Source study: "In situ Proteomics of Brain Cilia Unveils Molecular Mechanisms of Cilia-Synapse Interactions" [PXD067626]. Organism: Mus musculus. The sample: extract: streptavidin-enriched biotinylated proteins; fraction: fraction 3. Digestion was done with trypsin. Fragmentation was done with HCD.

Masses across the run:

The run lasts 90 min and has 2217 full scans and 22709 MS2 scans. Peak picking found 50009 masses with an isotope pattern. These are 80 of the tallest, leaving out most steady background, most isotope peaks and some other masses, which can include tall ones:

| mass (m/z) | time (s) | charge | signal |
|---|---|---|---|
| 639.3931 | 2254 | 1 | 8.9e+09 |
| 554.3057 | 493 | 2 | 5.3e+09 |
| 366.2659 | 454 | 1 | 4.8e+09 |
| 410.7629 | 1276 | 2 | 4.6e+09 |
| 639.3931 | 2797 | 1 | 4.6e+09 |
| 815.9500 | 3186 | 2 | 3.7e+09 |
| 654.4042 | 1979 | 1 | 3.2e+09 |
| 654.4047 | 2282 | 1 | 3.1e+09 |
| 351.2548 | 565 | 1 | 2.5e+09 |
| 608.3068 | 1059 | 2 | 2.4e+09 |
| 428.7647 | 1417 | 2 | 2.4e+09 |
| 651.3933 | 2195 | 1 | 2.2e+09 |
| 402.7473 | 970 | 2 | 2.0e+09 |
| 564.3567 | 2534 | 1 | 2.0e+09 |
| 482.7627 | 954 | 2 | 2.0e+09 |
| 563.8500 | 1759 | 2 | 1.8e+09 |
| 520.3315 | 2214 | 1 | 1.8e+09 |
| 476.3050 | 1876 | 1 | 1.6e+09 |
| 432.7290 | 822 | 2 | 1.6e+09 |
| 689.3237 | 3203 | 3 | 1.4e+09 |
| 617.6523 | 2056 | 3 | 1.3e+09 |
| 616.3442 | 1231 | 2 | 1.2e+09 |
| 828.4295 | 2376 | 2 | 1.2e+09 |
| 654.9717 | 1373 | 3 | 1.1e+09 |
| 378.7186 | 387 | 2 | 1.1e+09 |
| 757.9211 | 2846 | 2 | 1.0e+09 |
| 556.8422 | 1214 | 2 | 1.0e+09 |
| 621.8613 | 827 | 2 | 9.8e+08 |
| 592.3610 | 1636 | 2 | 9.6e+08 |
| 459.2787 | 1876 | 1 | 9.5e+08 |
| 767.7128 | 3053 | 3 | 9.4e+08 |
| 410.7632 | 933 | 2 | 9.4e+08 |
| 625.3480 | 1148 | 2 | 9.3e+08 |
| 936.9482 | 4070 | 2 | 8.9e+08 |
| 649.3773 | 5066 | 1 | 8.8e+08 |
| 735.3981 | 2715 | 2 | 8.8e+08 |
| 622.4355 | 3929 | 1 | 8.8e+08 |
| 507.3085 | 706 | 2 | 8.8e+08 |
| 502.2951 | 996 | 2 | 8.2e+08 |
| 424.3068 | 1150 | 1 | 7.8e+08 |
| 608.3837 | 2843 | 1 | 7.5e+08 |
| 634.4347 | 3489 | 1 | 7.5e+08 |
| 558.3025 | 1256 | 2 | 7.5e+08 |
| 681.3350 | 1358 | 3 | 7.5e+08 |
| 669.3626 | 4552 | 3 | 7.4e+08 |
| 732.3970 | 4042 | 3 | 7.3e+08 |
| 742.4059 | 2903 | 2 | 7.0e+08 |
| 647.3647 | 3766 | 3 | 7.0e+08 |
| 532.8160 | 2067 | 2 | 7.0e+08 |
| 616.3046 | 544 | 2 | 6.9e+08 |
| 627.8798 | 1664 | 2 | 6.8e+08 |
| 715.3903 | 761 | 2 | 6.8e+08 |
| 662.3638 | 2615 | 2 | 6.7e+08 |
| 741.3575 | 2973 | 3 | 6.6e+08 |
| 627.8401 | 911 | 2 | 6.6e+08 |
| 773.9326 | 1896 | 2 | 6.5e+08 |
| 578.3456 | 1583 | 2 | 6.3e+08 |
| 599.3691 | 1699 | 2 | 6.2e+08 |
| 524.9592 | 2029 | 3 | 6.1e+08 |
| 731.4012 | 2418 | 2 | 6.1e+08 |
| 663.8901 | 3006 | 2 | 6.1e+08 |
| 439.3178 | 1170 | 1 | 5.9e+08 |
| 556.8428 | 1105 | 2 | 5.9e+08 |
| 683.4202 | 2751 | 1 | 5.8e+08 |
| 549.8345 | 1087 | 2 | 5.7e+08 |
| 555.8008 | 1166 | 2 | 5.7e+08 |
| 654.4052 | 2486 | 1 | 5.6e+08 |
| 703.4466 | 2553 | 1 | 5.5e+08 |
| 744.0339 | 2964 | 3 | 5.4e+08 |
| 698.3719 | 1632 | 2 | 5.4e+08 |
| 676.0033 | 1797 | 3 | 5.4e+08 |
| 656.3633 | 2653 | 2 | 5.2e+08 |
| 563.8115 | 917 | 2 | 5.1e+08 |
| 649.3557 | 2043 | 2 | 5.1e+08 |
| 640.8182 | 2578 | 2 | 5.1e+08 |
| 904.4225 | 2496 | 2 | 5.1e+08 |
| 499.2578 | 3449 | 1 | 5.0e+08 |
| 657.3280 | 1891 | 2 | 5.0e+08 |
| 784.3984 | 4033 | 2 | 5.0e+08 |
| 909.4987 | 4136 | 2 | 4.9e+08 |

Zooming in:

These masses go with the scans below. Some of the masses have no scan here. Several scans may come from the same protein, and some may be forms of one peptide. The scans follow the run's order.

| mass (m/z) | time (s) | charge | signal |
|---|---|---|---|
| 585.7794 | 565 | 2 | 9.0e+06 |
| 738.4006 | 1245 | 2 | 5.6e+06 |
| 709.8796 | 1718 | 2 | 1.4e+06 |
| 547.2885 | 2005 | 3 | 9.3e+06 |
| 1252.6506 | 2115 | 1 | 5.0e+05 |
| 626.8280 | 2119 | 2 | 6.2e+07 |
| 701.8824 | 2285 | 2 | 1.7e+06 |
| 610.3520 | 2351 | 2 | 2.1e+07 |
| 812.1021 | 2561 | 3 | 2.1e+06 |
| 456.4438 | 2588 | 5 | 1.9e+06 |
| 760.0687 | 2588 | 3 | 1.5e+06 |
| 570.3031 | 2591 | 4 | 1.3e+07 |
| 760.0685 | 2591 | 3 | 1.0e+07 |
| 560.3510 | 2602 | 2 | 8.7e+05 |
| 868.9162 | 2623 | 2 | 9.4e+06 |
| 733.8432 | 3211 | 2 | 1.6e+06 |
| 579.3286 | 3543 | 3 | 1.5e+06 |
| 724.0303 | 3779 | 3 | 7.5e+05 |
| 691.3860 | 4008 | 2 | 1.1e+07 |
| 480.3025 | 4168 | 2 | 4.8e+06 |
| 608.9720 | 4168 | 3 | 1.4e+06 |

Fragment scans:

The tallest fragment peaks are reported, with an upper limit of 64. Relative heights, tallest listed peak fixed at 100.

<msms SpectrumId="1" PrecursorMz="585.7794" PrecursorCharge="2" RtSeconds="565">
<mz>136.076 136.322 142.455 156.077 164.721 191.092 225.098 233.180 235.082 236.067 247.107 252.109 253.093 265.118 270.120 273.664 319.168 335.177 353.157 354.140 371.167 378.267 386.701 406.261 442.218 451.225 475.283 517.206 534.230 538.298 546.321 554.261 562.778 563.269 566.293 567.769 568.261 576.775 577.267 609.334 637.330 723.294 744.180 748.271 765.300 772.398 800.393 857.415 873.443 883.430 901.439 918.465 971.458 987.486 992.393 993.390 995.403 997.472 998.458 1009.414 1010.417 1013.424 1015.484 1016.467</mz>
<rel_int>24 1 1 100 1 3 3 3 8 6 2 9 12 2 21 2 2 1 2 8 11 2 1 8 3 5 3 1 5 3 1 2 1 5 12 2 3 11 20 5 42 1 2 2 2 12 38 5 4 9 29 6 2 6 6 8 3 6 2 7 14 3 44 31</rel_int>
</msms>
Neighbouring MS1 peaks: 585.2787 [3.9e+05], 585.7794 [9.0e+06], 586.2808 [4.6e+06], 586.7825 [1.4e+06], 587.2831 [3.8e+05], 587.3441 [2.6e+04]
Interpretation: (+304.21)-TC(+57.02)AYTNH (99%)
From: Glycogen phosphorylase, brain form (Pygb, Q8CI94) (or a close relative)
Peak labels: {"136.076": "imm(Y)", "156.077": "y(1)", "247.107": "int YT-H2O", "252.109": "y(2)-H2O", "253.093": "y(2)-NH3", "265.118": "int YT", "270.120": "y(2)", "353.157": "y(3)-H2O", "354.140": "y(3)-NH3", "371.167": "y(3)", "378.267": "a(1)", "406.261": "b(1)", "517.206": "y(4)-NH3", "534.230": "y(4)", "538.298": "a(2)", "566.293": "b(2)", "576.775": "precursor-H2O²⁺", "577.267": "precursor-NH3²⁺", "609.334": "a(3)", "637.330": "b(3)", "748.271": "y(6)-NH3", "765.300": "y(6)", "772.398": "a(4)", "800.393": "b(4)", "873.443": "a(5)", "883.430": "b(5)-H2O", "901.439": "b(5)", "987.486": "a(6)", "997.472": "b(6)-H2O", "998.458": "b(6)-NH3", "1015.484": "b(6)"}

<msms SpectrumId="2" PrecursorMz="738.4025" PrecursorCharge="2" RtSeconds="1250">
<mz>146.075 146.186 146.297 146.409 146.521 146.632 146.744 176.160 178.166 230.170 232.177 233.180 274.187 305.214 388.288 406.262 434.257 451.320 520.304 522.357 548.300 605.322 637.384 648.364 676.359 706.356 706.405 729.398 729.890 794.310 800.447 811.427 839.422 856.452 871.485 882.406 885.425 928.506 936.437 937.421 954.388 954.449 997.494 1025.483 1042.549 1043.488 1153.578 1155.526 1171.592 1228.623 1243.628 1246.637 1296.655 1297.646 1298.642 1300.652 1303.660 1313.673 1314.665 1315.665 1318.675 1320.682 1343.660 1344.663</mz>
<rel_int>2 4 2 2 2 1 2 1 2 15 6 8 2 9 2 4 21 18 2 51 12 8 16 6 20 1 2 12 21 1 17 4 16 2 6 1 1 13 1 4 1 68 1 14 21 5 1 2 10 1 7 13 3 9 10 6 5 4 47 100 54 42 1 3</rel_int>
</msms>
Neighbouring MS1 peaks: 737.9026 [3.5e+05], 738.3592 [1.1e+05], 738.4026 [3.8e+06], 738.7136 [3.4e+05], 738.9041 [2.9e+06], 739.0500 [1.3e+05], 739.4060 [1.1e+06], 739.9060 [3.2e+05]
Interpretation: (+304.21)-ENGAYDAK(+304.21) (99%)
From: COP9 signalosome complex subunit 3 (Cops3, O88543)
Peak labels: {"305.214": "tag ion", "406.262": "a(1)", "434.257": "b(1)", "451.320": "y(1)", "520.304": "a(2)", "522.357": "y(2)", "548.300": "b(2)", "605.322": "b(3)", "637.384": "y(3)", "648.364": "a(4)", "676.359": "b(4)", "729.398": "precursor-H2O²⁺", "729.890": "precursor-NH3²⁺", "800.447": "y(4)", "811.427": "a(5)", "839.422": "b(5)", "871.485": "y(5)", "928.506": "y(6)", "936.437": "b(6)-H2O", "937.421": "b(6)-NH3", "954.449": "b(6)", "997.494": "a(7)", "1025.483": "b(7)", "1042.549": "y(7)"}

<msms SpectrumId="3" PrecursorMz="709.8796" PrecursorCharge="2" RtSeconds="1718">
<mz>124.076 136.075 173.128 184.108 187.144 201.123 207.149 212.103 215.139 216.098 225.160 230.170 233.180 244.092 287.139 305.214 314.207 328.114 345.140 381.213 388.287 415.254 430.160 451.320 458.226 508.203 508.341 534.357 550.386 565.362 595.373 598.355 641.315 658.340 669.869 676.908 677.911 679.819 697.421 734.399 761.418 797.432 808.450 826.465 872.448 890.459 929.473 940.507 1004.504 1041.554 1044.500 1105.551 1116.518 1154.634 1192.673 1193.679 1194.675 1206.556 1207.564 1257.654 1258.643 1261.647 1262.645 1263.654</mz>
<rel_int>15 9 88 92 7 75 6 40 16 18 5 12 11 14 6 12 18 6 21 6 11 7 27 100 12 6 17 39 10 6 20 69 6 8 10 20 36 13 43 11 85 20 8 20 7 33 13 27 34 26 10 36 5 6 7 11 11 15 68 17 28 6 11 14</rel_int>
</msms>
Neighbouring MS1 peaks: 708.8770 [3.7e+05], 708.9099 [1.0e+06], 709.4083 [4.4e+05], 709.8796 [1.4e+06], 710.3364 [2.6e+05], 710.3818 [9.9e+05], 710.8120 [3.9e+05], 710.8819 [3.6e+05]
Interpretation: TVITNEYM(+15.99)K(+304.21) (99%)
From: Phosphatidylinositol transfer protein alpha isoform (Pitpna, P53810)
Peak labels: {"136.075": "imm(Y)", "173.128": "a(2)", "201.123": "b(2)", "305.214": "tag ion", "314.207": "b(3)", "345.140": "int TNE", "415.254": "b(4)", "451.320": "y(1)", "458.226": "int ITNE", "508.203": "int TNEY", "534.357": "y(2)-CH4SO", "598.355": "y(2)", "641.315": "b(6)-NH3", "658.340": "b(6)", "697.421": "y(3)-CH4SO", "761.418": "y(3)", "826.465": "y(4)-CH4SO", "872.448": "y(4)-H2O", "890.459": "y(4)", "940.507": "y(5)-CH4SO", "1004.504": "y(5)", "1041.554": "y(6)-CH4SO", "1105.551": "y(6)", "1154.634": "y(7)-CH4SO"}

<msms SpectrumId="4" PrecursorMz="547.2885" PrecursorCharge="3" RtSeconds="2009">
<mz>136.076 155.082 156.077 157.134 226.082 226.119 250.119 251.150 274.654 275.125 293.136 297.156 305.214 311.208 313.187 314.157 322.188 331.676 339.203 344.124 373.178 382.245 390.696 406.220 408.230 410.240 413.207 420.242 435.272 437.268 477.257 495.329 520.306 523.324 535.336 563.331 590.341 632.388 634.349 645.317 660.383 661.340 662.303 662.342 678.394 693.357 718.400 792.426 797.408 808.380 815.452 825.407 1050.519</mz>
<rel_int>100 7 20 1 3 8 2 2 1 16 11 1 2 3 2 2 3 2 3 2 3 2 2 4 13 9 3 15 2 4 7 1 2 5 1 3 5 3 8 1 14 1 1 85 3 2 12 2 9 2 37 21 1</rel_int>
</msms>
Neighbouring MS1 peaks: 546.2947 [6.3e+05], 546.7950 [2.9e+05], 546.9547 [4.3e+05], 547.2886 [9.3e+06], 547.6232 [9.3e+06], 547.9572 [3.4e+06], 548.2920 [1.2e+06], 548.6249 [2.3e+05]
Interpretation: (+304.21)-DQNYPGAIAIHH (99%)
From: Protease 1 (P15636, Achromobacter lyticus), a common contaminant
Peak labels: {"136.076": "imm(Y)", "155.082": "int PG", "156.077": "y(1)", "226.119": "int PGA", "251.150": "int IH", "275.125": "y(2)-H2O", "293.136": "y(2)", "305.214": "tag ion", "313.187": "int GAIA", "322.188": "int AIH", "339.203": "int PGAI", "406.220": "y(3)", "408.230": "y(8)²⁺", "410.240": "int PGAIA", "420.242": "b(1)", "435.272": "int IAIH", "477.257": "y(4)", "520.306": "a(2)", "523.324": "int PGAIAI", "590.341": "y(5)", "634.349": "a(3)", "645.317": "b(3)-NH3", "662.342": "b(3)", "718.400": "y(7)", "797.408": "a(4)", "808.380": "b(4)-NH3", "815.452": "y(8)", "825.407": "b(4)", "1050.519": "b(7)"}

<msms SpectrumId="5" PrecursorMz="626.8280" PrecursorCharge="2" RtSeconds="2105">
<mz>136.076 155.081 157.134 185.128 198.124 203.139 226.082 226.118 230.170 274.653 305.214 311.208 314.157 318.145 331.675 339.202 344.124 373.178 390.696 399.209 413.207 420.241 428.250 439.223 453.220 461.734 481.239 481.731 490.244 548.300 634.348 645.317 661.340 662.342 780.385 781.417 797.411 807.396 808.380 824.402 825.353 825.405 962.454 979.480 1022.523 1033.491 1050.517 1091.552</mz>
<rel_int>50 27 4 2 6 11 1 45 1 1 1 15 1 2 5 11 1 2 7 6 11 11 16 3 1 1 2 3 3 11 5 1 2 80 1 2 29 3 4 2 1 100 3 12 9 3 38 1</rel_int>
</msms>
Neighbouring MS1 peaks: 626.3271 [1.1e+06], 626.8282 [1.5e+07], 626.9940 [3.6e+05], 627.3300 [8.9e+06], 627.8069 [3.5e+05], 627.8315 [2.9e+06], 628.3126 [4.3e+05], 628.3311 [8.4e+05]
Against scan 4, the neutral mass is about 387.20 Da lighter. Recurring here: that scan's b(1), b(3), b(4) and b(7). Moved by the same mass: that scan's y(5) to 203.139 (y(2) here), y(8) to 428.250 (y(5) here).
Interpretation: (+304.21)-DQNYPGAIA (99%)
From: Protease 1 (P15636, Achromobacter lyticus), a common contaminant
Peak labels: {"136.076": "imm(Y)", "155.081": "int PG", "185.128": "y(2)-H2O", "203.139": "y(2)", "226.118": "int PGA", "305.214": "tag ion", "318.145": "int YPG", "339.202": "int PGAI", "420.241": "b(1)", "428.250": "y(5)", "548.300": "b(2)", "634.348": "a(3)", "645.317": "b(3)-NH3", "662.342": "b(3)", "797.411": "a(4)", "807.396": "b(4)-H2O", "808.380": "b(4)-NH3", "825.405": "b(4)", "962.454": "b(6)-NH3", "979.480": "b(6)", "1022.523": "a(7)", "1033.491": "b(7)-NH3", "1050.517": "b(7)"}

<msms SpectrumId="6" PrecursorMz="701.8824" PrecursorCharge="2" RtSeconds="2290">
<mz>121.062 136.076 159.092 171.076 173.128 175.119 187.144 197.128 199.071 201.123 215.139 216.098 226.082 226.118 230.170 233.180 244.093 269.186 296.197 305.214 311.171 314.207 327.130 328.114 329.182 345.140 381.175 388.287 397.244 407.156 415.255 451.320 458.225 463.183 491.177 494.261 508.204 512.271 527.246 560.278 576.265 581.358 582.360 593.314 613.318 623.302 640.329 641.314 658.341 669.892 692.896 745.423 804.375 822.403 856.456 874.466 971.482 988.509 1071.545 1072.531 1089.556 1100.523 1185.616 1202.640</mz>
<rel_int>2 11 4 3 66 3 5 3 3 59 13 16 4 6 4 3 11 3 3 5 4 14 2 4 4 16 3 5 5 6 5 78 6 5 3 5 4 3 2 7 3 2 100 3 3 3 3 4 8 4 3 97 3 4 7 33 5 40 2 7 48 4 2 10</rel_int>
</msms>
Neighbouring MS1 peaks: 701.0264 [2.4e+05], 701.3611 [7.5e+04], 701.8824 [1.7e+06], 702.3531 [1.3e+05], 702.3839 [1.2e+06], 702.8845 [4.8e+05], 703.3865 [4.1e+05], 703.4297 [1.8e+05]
Compared with scan 3, the neutral mass is about 15.99 Da lighter. Shared peaks include scan 3's b(2), b(3), b(4), b(6) and y(1). Moved by the same mass: that scan's y(2) to 582.360, y(3) to 745.423, y(4) to 874.466, y(5) to 988.509, y(6) to 1089.556.
Interpretation: TVITNEYMK(+304.21) (99%)
From: Phosphatidylinositol transfer protein alpha isoform (Pitpna, P53810)
Peak labels: {"136.076": "imm(Y)", "173.128": "a(2)", "187.144": "int IT-CO", "197.128": "int IT-H2O", "201.123": "b(2)", "215.139": "int IT", "216.098": "int TN", "226.082": "int NE-H2O", "244.093": "int NE", "296.197": "b(3)-H2O", "305.214": "tag ion", "311.171": "int ITN-H2O", "314.207": "b(3)", "327.130": "int TNE-H2O", "329.182": "int ITN", "345.140": "int TNE", "397.244": "b(4)-H2O", "407.156": "int NEY", "415.255": "b(4)", "451.320": "y(1)", "458.225": "int ITNE", "508.204": "int TNEY", "512.271": "b(5)-NH3", "582.360": "y(2)", "593.314": "y(7)-NH3²⁺", "640.329": "b(6)-H2O", "641.314": "b(6)-NH3", "658.341": "b(6)", "745.423": "y(3)", "804.375": "b(7)-NH3", "856.456": "y(4)-H2O", "874.466": "y(4)", "971.482": "y(5)-NH3", "988.509": "y(5)", "1071.545": "y(6)-H2O", "1072.531": "y(6)-NH3", "1089.556": "y(6)", "1185.616": "y(7)-NH3", "1202.640": "y(7)"}

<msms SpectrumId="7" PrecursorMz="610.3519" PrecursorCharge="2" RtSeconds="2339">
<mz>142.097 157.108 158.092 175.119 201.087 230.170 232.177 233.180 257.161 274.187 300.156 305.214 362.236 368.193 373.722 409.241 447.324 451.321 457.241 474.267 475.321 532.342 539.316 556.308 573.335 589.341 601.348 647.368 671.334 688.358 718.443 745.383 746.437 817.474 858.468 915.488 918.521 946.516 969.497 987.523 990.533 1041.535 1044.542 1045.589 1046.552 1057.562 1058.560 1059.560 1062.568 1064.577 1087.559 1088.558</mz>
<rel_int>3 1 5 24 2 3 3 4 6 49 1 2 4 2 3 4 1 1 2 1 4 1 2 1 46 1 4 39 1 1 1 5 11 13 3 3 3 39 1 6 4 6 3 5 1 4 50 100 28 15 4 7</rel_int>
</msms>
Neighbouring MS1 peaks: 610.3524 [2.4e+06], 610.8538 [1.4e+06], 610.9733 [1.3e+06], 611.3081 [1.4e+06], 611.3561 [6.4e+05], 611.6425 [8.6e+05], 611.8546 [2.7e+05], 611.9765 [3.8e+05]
Interpretation: (+304.21)-GLGDVAEVR (99%)
From: Glycogen phosphorylase, brain form (Pygb, Q8CI94)
Peak labels: {"157.108": "y(1)-H2O", "158.092": "y(1)-NH3", "175.119": "y(1)", "201.087": "int AE", "257.161": "y(2)-NH3", "274.187": "y(2)", "300.156": "int VAE", "305.214": "tag ion", "362.236": "b(1)", "447.324": "a(2)", "457.241": "y(4)-NH3", "474.267": "y(4)", "475.321": "b(2)", "532.342": "b(3)", "556.308": "y(5)-NH3", "573.335": "y(5)", "601.348": "precursor-H2O²⁺", "647.368": "b(4)", "671.334": "y(6)-NH3", "688.358": "y(6)", "718.443": "a(5)", "745.383": "y(7)", "746.437": "b(5)", "817.474": "b(6)", "858.468": "y(8)", "918.521": "a(7)", "946.516": "b(7)", "1045.589": "b(8)"}

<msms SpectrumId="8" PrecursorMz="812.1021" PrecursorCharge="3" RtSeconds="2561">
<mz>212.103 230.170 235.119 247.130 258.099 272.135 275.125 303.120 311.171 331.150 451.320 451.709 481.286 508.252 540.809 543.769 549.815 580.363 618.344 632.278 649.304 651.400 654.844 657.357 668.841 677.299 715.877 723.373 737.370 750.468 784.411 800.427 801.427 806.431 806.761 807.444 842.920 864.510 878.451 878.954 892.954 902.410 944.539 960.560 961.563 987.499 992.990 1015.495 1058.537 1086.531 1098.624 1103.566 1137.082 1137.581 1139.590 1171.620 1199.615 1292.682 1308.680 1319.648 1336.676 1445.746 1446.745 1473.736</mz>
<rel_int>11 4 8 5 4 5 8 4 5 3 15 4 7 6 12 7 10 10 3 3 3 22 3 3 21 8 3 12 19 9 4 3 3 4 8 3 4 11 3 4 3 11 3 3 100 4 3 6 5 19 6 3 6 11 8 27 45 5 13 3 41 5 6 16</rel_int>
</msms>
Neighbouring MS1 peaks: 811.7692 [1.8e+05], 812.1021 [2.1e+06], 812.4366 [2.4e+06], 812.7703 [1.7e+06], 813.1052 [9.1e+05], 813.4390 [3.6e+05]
Interpretation: RDQNYPGAIAIHHPNVAEK(+304.21) (99%)
From: Protease 1 (P15636, Achromobacter lyticus), a common contaminant
Peak labels: {"212.103": "int PN", "235.119": "int HP", "247.130": "int HH-CO", "272.135": "b(2)", "275.125": "int HH", "311.171": "int PNV", "451.320": "y(1)", "451.709": "b(8)²⁺", "481.286": "y(6)²⁺", "508.252": "b(9)²⁺", "540.809": "y(7)-H2O²⁺", "543.769": "b(10)²⁺", "549.815": "y(7)²⁺", "580.363": "y(2)", "618.344": "y(8)²⁺", "649.304": "a(5)", "651.400": "y(3)", "668.841": "b(12)²⁺", "677.299": "b(5)", "737.370": "b(13)²⁺", "750.468": "y(4)", "806.431": "precursor-NH3³⁺", "806.761": "precursor-NH3³⁺ isotope", "842.920": "b(15)²⁺", "864.510": "y(5)", "902.410": "b(8)", "944.539": "y(6)-NH3", "961.563": "y(6)", "987.499": "a(9)", "1015.495": "b(9)", "1058.537": "a(10)", "1086.531": "b(10)", "1098.624": "y(7)", "1139.590": "y(18)²⁺", "1171.620": "a(11)", "1199.615": "b(11)", "1308.680": "a(12)", "1319.648": "b(12)-NH3", "1336.676": "b(12)", "1445.746": "a(13)", "1446.745": "a(13) isotope", "1473.736": "b(13)"}

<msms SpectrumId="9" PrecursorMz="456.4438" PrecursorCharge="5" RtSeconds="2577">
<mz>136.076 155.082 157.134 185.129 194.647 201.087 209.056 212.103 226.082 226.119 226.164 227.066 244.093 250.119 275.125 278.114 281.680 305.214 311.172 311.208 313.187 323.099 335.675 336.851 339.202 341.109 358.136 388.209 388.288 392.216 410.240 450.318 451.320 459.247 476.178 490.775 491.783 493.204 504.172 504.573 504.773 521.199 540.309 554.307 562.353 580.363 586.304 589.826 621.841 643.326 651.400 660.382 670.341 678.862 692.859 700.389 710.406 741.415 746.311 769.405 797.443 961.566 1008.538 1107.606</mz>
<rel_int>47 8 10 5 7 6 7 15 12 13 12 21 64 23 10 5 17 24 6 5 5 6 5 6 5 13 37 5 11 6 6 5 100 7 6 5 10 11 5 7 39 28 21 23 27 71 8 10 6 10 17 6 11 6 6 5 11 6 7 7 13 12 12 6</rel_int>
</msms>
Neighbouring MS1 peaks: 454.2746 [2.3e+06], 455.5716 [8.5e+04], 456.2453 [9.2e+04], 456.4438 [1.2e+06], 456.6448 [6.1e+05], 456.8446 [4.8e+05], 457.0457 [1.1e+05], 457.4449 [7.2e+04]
Against scan 8, the neutral mass is about 156.10 Da lighter. The peaks in common include scan 8's y(1), y(2), y(3) and y(6). Shifted by that mass: scan 8's b(5) to 521.199 (b(4) here), b(8) to 746.311 (b(7) here).
Interpretation: DQNYPGAIAIHHPNVAEK(+304.21) (99%)
From: Protease 1 (P15636, Achromobacter lyticus), a common contaminant
Peak labels: {"136.076": "imm(Y)", "155.082": "int PG", "157.134": "int AI-CO", "185.129": "int AI", "201.087": "int AE", "212.103": "int PN", "226.082": "b(2)-H2O", "226.119": "int PGA", "226.164": "y(1)²⁺", "227.066": "b(2)-NH3", "244.093": "b(2)", "250.119": "int NY-CO", "275.125": "int HH", "278.114": "int NY", "281.680": "y(2)-H2O²⁺", "305.214": "tag ion", "311.172": "int PNV", "313.187": "int GAIA", "339.202": "int PGAI", "341.109": "b(3)-NH3", "358.136": "b(3)", "388.209": "int IHH", "410.240": "int PGAIA", "451.320": "y(1)", "459.247": "int AIHH", "493.204": "a(4)", "504.172": "b(4)-NH3", "521.199": "b(4)", "562.353": "y(2)-H2O", "580.363": "y(2)", "651.400": "y(3)", "710.406": "y(10)²⁺", "746.311": "b(7)", "961.566": "y(6)"}

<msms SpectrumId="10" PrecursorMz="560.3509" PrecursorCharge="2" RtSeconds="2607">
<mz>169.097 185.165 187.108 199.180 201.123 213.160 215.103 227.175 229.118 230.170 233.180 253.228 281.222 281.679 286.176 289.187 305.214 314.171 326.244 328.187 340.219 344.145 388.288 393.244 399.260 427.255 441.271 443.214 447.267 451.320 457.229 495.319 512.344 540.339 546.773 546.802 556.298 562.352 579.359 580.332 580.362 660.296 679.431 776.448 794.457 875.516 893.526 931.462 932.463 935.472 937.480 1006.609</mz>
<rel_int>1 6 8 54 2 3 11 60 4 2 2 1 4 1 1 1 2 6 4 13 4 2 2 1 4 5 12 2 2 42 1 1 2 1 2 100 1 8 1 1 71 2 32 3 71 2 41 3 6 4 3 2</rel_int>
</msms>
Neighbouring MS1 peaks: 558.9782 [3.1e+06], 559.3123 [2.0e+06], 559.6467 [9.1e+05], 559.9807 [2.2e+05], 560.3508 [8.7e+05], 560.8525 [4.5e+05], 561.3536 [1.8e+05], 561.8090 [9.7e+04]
Interpretation: ILVDVEK(+304.21) (99%)
From: Glycogen phosphorylase, brain form (Pygb, Q8CI94)
Peak labels: {"185.165": "int LV-CO", "187.108": "int VD-CO", "199.180": "a(2)", "201.123": "int VE-CO", "213.160": "int LV", "215.103": "int VD", "227.175": "b(2)", "229.118": "int VE", "305.214": "tag ion", "314.171": "int VDV", "326.244": "b(3)", "328.187": "int LVD", "344.145": "int DVE", "427.255": "int LVDV", "441.271": "b(4)", "443.214": "int VDVE", "447.267": "y(5)²⁺", "451.320": "y(1)", "512.344": "a(5)", "540.339": "b(5)", "562.352": "y(2)-H2O", "580.362": "y(2)", "679.431": "y(3)", "776.448": "y(4)-H2O", "794.457": "y(4)", "875.516": "y(5)-H2O", "893.526": "y(5)", "1006.609": "y(6)"}

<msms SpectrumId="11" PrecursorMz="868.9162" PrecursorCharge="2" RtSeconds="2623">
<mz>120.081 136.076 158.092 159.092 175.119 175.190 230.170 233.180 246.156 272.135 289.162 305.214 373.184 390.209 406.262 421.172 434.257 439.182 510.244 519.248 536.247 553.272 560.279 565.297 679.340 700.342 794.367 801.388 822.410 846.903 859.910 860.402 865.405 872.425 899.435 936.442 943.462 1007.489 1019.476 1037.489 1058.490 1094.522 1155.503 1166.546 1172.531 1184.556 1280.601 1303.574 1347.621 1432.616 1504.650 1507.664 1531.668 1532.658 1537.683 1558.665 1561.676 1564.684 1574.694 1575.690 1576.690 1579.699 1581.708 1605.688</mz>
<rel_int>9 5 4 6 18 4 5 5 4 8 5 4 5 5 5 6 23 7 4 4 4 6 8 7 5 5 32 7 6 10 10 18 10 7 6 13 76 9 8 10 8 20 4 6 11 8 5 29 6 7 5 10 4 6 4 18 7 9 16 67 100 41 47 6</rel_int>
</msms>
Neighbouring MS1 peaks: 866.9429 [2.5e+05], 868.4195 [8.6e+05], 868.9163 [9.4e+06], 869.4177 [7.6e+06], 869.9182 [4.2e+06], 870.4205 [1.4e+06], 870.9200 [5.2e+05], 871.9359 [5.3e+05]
Interpretation: (+304.21)-EMNDAATFYTNR (99%)
From: Adenylyl cyclase-associated protein 2 (Cap2, Q9CYT6)
Peak labels: {"120.081": "imm(F)", "136.076": "imm(Y)", "158.092": "y(1)-NH3", "175.119": "y(1)", "272.135": "y(2)-NH3", "289.162": "y(2)", "305.214": "tag ion", "373.184": "y(3)-NH3", "390.209": "y(3)", "406.262": "a(1)", "434.257": "b(1)", "536.247": "y(4)-NH3", "553.272": "y(4)", "565.297": "b(2)", "679.340": "b(3)", "700.342": "y(5)", "794.367": "b(4)", "801.388": "y(6)", "859.910": "precursor-H2O²⁺", "860.402": "precursor-NH3²⁺", "865.405": "b(5)", "872.425": "y(7)", "936.442": "b(6)", "943.462": "y(8)", "1019.476": "b(7)-H2O", "1037.489": "b(7)", "1058.490": "y(9)", "1155.503": "y(10)-NH3", "1166.546": "b(8)-H2O", "1172.531": "y(10)", "1184.556": "b(8)", "1303.574": "y(11)", "1347.621": "b(9)"}

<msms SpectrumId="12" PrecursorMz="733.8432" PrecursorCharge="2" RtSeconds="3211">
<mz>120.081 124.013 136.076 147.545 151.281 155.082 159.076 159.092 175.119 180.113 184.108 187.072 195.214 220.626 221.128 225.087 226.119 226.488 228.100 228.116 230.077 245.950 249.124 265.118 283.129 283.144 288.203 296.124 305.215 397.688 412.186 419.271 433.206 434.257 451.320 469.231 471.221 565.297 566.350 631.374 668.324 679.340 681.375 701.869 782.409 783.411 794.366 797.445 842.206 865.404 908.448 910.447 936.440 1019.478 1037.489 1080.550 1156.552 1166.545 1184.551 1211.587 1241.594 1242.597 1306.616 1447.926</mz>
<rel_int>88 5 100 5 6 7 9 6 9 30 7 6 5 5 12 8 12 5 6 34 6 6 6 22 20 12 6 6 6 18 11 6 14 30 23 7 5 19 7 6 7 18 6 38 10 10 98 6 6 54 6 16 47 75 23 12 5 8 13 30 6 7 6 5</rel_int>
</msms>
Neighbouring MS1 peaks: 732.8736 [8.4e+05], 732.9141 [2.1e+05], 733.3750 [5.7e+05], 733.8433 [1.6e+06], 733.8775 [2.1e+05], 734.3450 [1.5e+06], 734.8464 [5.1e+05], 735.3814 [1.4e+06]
Against scan 11, the neutral mass is about 270.15 Da lighter. Shared peaks include that scan's b(1), b(2), b(3), b(4), b(5), b(6), b(7) and b(8). Shifted by that mass: that scan's y(4) to 283.129 (y(2) here).
Interpretation: (+304.21)-EMNDAATFYT (99%)
From: Adenylyl cyclase-associated protein 2 (Cap2, Q9CYT6)
Peak labels: {"120.081": "imm(F)", "136.076": "imm(Y)", "159.076": "int DA-CO", "187.072": "int DA", "221.128": "int TF-CO", "230.077": "int ND", "249.124": "int TF", "265.118": "y(2)-H2O", "283.129": "y(2)", "305.215": "tag ion", "412.186": "y(3)-H2O", "434.257": "b(1)", "565.297": "b(2)", "679.340": "b(3)", "794.366": "b(4)", "865.404": "b(5)", "908.448": "a(6)", "936.440": "b(6)", "1019.478": "b(7)-H2O", "1037.489": "b(7)", "1166.545": "b(8)-H2O", "1184.551": "b(8)"}

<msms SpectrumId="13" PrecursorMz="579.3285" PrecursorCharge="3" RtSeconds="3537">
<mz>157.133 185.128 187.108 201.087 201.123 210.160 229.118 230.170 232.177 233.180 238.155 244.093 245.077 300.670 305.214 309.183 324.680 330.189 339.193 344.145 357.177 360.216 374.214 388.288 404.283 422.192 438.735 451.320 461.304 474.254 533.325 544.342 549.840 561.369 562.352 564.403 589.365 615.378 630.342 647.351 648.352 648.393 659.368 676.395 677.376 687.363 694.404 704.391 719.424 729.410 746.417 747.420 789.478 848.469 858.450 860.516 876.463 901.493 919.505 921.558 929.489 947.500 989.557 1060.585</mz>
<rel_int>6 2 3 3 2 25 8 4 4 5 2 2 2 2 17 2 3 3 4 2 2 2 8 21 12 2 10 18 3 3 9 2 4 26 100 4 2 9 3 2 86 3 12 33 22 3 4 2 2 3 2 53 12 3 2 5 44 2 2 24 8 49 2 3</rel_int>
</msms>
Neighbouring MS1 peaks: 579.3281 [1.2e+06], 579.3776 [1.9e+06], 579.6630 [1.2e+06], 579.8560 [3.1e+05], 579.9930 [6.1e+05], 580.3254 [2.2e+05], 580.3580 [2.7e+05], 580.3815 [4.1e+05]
Interpretation: (+304.21)-VEDVEALD(-18.01)QK(+304.21) (70%)
From: Glycogen phosphorylase, brain form (Pygb, Q8CI94), if the peptide is right
Peak labels: {"157.133": "int AL-CO", "185.128": "int AL", "201.087": "int EA", "201.123": "int VE-CO", "229.118": "int VE", "245.077": "int ED", "305.214": "tag ion", "330.189": "y(3)-NH3²⁺", "344.145": "int EDV", "404.283": "b(1)", "451.320": "y(1)", "533.325": "b(2)", "561.369": "y(2)-H2O", "562.352": "y(2)-NH3", "630.342": "b(3)-H2O", "648.352": "b(3)", "659.368": "y(3)-NH3", "676.395": "y(3)", "719.424": "a(4)", "729.410": "b(4)-H2O", "747.420": "b(4)", "789.478": "y(4)", "848.469": "a(5)", "858.450": "b(5)-H2O", "860.516": "y(5)", "876.463": "b(5)", "919.505": "a(6)", "929.489": "b(6)-H2O", "947.500": "b(6)", "989.557": "y(6)", "1060.585": "b(7)"}

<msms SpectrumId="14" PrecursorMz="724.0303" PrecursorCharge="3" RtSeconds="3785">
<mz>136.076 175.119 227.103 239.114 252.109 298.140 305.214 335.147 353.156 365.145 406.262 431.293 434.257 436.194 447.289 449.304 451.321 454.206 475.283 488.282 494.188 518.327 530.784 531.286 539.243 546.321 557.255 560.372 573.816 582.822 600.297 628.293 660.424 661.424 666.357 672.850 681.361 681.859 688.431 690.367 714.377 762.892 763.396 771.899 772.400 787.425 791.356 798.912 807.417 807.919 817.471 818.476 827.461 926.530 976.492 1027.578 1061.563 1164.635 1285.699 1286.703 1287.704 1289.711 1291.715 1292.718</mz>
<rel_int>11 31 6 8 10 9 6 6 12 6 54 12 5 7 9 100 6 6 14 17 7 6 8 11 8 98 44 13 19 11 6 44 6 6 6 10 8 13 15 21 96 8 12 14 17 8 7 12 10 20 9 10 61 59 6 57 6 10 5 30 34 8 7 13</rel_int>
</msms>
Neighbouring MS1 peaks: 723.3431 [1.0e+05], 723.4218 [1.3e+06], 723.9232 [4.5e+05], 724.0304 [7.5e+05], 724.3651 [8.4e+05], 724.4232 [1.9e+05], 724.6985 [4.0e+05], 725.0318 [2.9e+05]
Interpretation: (+304.21)-TC(+47.98)AYTNHTVLPEALER (90%)
From: Glycogen phosphorylase, brain form (Pygb, Q8CI94) (or a close relative)
Peak labels: {"136.076": "imm(Y)", "175.119": "y(1)", "227.103": "int PE", "239.114": "int HT", "252.109": "int NH", "298.140": "int PEA", "305.214": "tag ion", "335.147": "int TNH-H2O", "353.156": "int TNH", "406.262": "b(1)", "454.206": "int TNHT", "488.282": "y(4)", "539.243": "b(2)-H2O", "557.255": "b(2)", "573.816": "y(10)-H2O²⁺", "582.822": "y(10)²⁺", "600.297": "a(3)", "628.293": "b(3)", "681.361": "y(12)-H2O²⁺", "681.859": "y(12)-NH3²⁺", "690.367": "y(12)²⁺", "714.377": "y(6)", "762.892": "y(13)-H2O²⁺", "763.396": "y(13)-H2O²⁺ isotope", "771.899": "y(13)²⁺", "772.400": "y(13)²⁺ isotope", "791.356": "b(4)", "807.417": "y(14)²⁺", "807.919": "y(14)²⁺ isotope", "827.461": "y(7)", "926.530": "y(8)", "1027.578": "y(9)", "1164.635": "y(10)"}

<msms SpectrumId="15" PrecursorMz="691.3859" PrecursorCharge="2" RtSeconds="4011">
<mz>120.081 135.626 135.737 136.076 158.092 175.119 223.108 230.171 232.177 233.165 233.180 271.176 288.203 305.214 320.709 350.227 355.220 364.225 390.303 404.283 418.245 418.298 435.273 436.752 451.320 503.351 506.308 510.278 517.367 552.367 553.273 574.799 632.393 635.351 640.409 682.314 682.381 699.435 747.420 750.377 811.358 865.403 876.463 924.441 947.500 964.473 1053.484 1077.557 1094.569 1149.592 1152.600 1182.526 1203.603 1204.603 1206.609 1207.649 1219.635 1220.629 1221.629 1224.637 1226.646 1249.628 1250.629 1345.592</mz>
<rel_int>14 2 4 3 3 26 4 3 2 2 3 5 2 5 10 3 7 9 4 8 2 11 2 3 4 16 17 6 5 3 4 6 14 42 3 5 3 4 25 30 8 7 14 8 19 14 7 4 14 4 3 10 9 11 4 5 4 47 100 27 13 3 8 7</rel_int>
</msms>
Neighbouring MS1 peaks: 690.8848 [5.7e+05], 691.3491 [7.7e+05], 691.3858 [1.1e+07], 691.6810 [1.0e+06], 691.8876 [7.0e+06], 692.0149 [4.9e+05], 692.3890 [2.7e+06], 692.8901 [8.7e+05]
Interpretation: (+304.21)-LVDDEAFIR (99%)
From: Glycogen phosphorylase, brain form (Pygb, Q8CI94)
Peak labels: {"120.081": "imm(F)", "158.092": "y(1)-NH3", "175.119": "y(1)", "271.176": "y(2)-NH3", "288.203": "y(2)", "305.214": "tag ion", "390.303": "a(1)", "418.245": "y(3)-NH3", "418.298": "b(1)", "435.273": "y(3)", "506.308": "y(4)", "517.367": "b(2)", "632.393": "b(3)", "635.351": "y(5)", "682.381": "precursor-H2O²⁺", "747.420": "b(4)", "750.377": "y(6)", "865.403": "y(7)", "876.463": "b(5)", "947.500": "b(6)", "964.473": "y(8)", "1094.569": "b(7)", "1207.649": "b(8)"}

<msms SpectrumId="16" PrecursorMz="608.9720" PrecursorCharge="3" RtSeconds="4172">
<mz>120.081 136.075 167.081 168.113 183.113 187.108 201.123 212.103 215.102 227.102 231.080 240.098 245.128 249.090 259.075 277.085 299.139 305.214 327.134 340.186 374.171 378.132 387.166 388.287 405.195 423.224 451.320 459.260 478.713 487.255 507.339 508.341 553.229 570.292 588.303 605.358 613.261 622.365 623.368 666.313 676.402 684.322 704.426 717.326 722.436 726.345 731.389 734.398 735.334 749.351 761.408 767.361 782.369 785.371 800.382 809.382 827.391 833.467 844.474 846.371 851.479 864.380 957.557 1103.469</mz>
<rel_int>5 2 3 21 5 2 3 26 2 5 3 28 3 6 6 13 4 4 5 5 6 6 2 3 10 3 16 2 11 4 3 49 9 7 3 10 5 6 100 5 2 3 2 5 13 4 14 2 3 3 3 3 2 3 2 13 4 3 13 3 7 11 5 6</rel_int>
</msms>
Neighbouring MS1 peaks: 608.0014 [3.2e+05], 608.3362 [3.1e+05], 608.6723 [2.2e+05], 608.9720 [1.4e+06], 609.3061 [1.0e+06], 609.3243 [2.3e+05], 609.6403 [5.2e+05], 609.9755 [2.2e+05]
Interpretation: not identified

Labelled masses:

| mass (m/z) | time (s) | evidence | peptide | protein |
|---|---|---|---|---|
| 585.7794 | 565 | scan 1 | (+304.21)-TC(+57.02)AYTNH | Pygb (or a close relative) |
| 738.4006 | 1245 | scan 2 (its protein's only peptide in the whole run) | (+304.21)-ENGAYDAK(+304.21) | Cops3 (rests on one peptide) |
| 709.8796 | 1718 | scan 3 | TVITNEYM(+15.99)K(+304.21) | Pitpna |
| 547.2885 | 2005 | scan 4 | (+304.21)-DQNYPGAIAIHH | Protease 1 (P15636) of Achromobacter lyticus, a contaminant |
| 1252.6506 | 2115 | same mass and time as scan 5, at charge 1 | (+304.21)-DQNYPGAIA | Protease 1 (P15636) of Achromobacter lyticus, a contaminant |
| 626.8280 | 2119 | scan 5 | (+304.21)-DQNYPGAIA | Protease 1 (P15636) of Achromobacter lyticus, a contaminant |
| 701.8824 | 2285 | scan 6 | TVITNEYMK(+304.21) | Pitpna |
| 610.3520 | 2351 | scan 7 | (+304.21)-GLGDVAEVR | Pygb |
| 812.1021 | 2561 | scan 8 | RDQNYPGAIAIHHPNVAEK(+304.21) | Protease 1 (P15636) of Achromobacter lyticus, a contaminant |
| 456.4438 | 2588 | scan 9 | DQNYPGAIAIHHPNVAEK(+304.21) | Protease 1 (P15636) of Achromobacter lyticus, a contaminant |
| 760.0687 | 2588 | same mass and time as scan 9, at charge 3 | DQNYPGAIAIHHPNVAEK(+304.21) | Protease 1 (P15636) of Achromobacter lyticus, a contaminant |
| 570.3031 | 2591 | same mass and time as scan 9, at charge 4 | DQNYPGAIAIHHPNVAEK(+304.21) | Protease 1 (P15636) of Achromobacter lyticus, a contaminant |
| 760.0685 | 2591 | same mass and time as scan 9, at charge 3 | DQNYPGAIAIHHPNVAEK(+304.21) | Protease 1 (P15636) of Achromobacter lyticus, a contaminant |
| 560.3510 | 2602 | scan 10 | ILVDVEK(+304.21) | Pygb |
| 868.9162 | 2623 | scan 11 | (+304.21)-EMNDAATFYTNR | Cap2 |
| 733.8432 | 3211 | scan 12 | (+304.21)-EMNDAATFYT | Cap2 |
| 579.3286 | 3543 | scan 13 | (+304.21)-VEDVEALD(-18.01)QK(+304.21) (uncertain) | Pygb, if the peptide is right |
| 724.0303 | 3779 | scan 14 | (+304.21)-TC(+47.98)AYTNHTVLPEALER | Pygb (or a close relative) |
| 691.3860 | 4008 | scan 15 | (+304.21)-LVDDEAFIR | Pygb |
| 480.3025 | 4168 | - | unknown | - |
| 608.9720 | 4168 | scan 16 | unknown | - |

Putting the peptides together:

- Scans 1, 7, 10, 14 and 15: 5 peptides of Glycogen phosphorylase, brain form (Pygb, Q8CI94). These scans cover residues 21-29, 353-359, 372-387 and 525-533 of its 843 residues. 2 of the peptides could also come from a close relative. Scan 13 may belong here too.
- Scans 4, 5, 8 and 9: 4 peptides of Protease 1 (P15636, Achromobacter lyticus), a common contaminant. These scans cover residues 342-360 of its 653 residues.
- Scans 11 and 12: 2 peptides of Adenylyl cyclase-associated protein 2 (Cap2, Q9CYT6). These scans cover residues 158-169 of its 476 residues.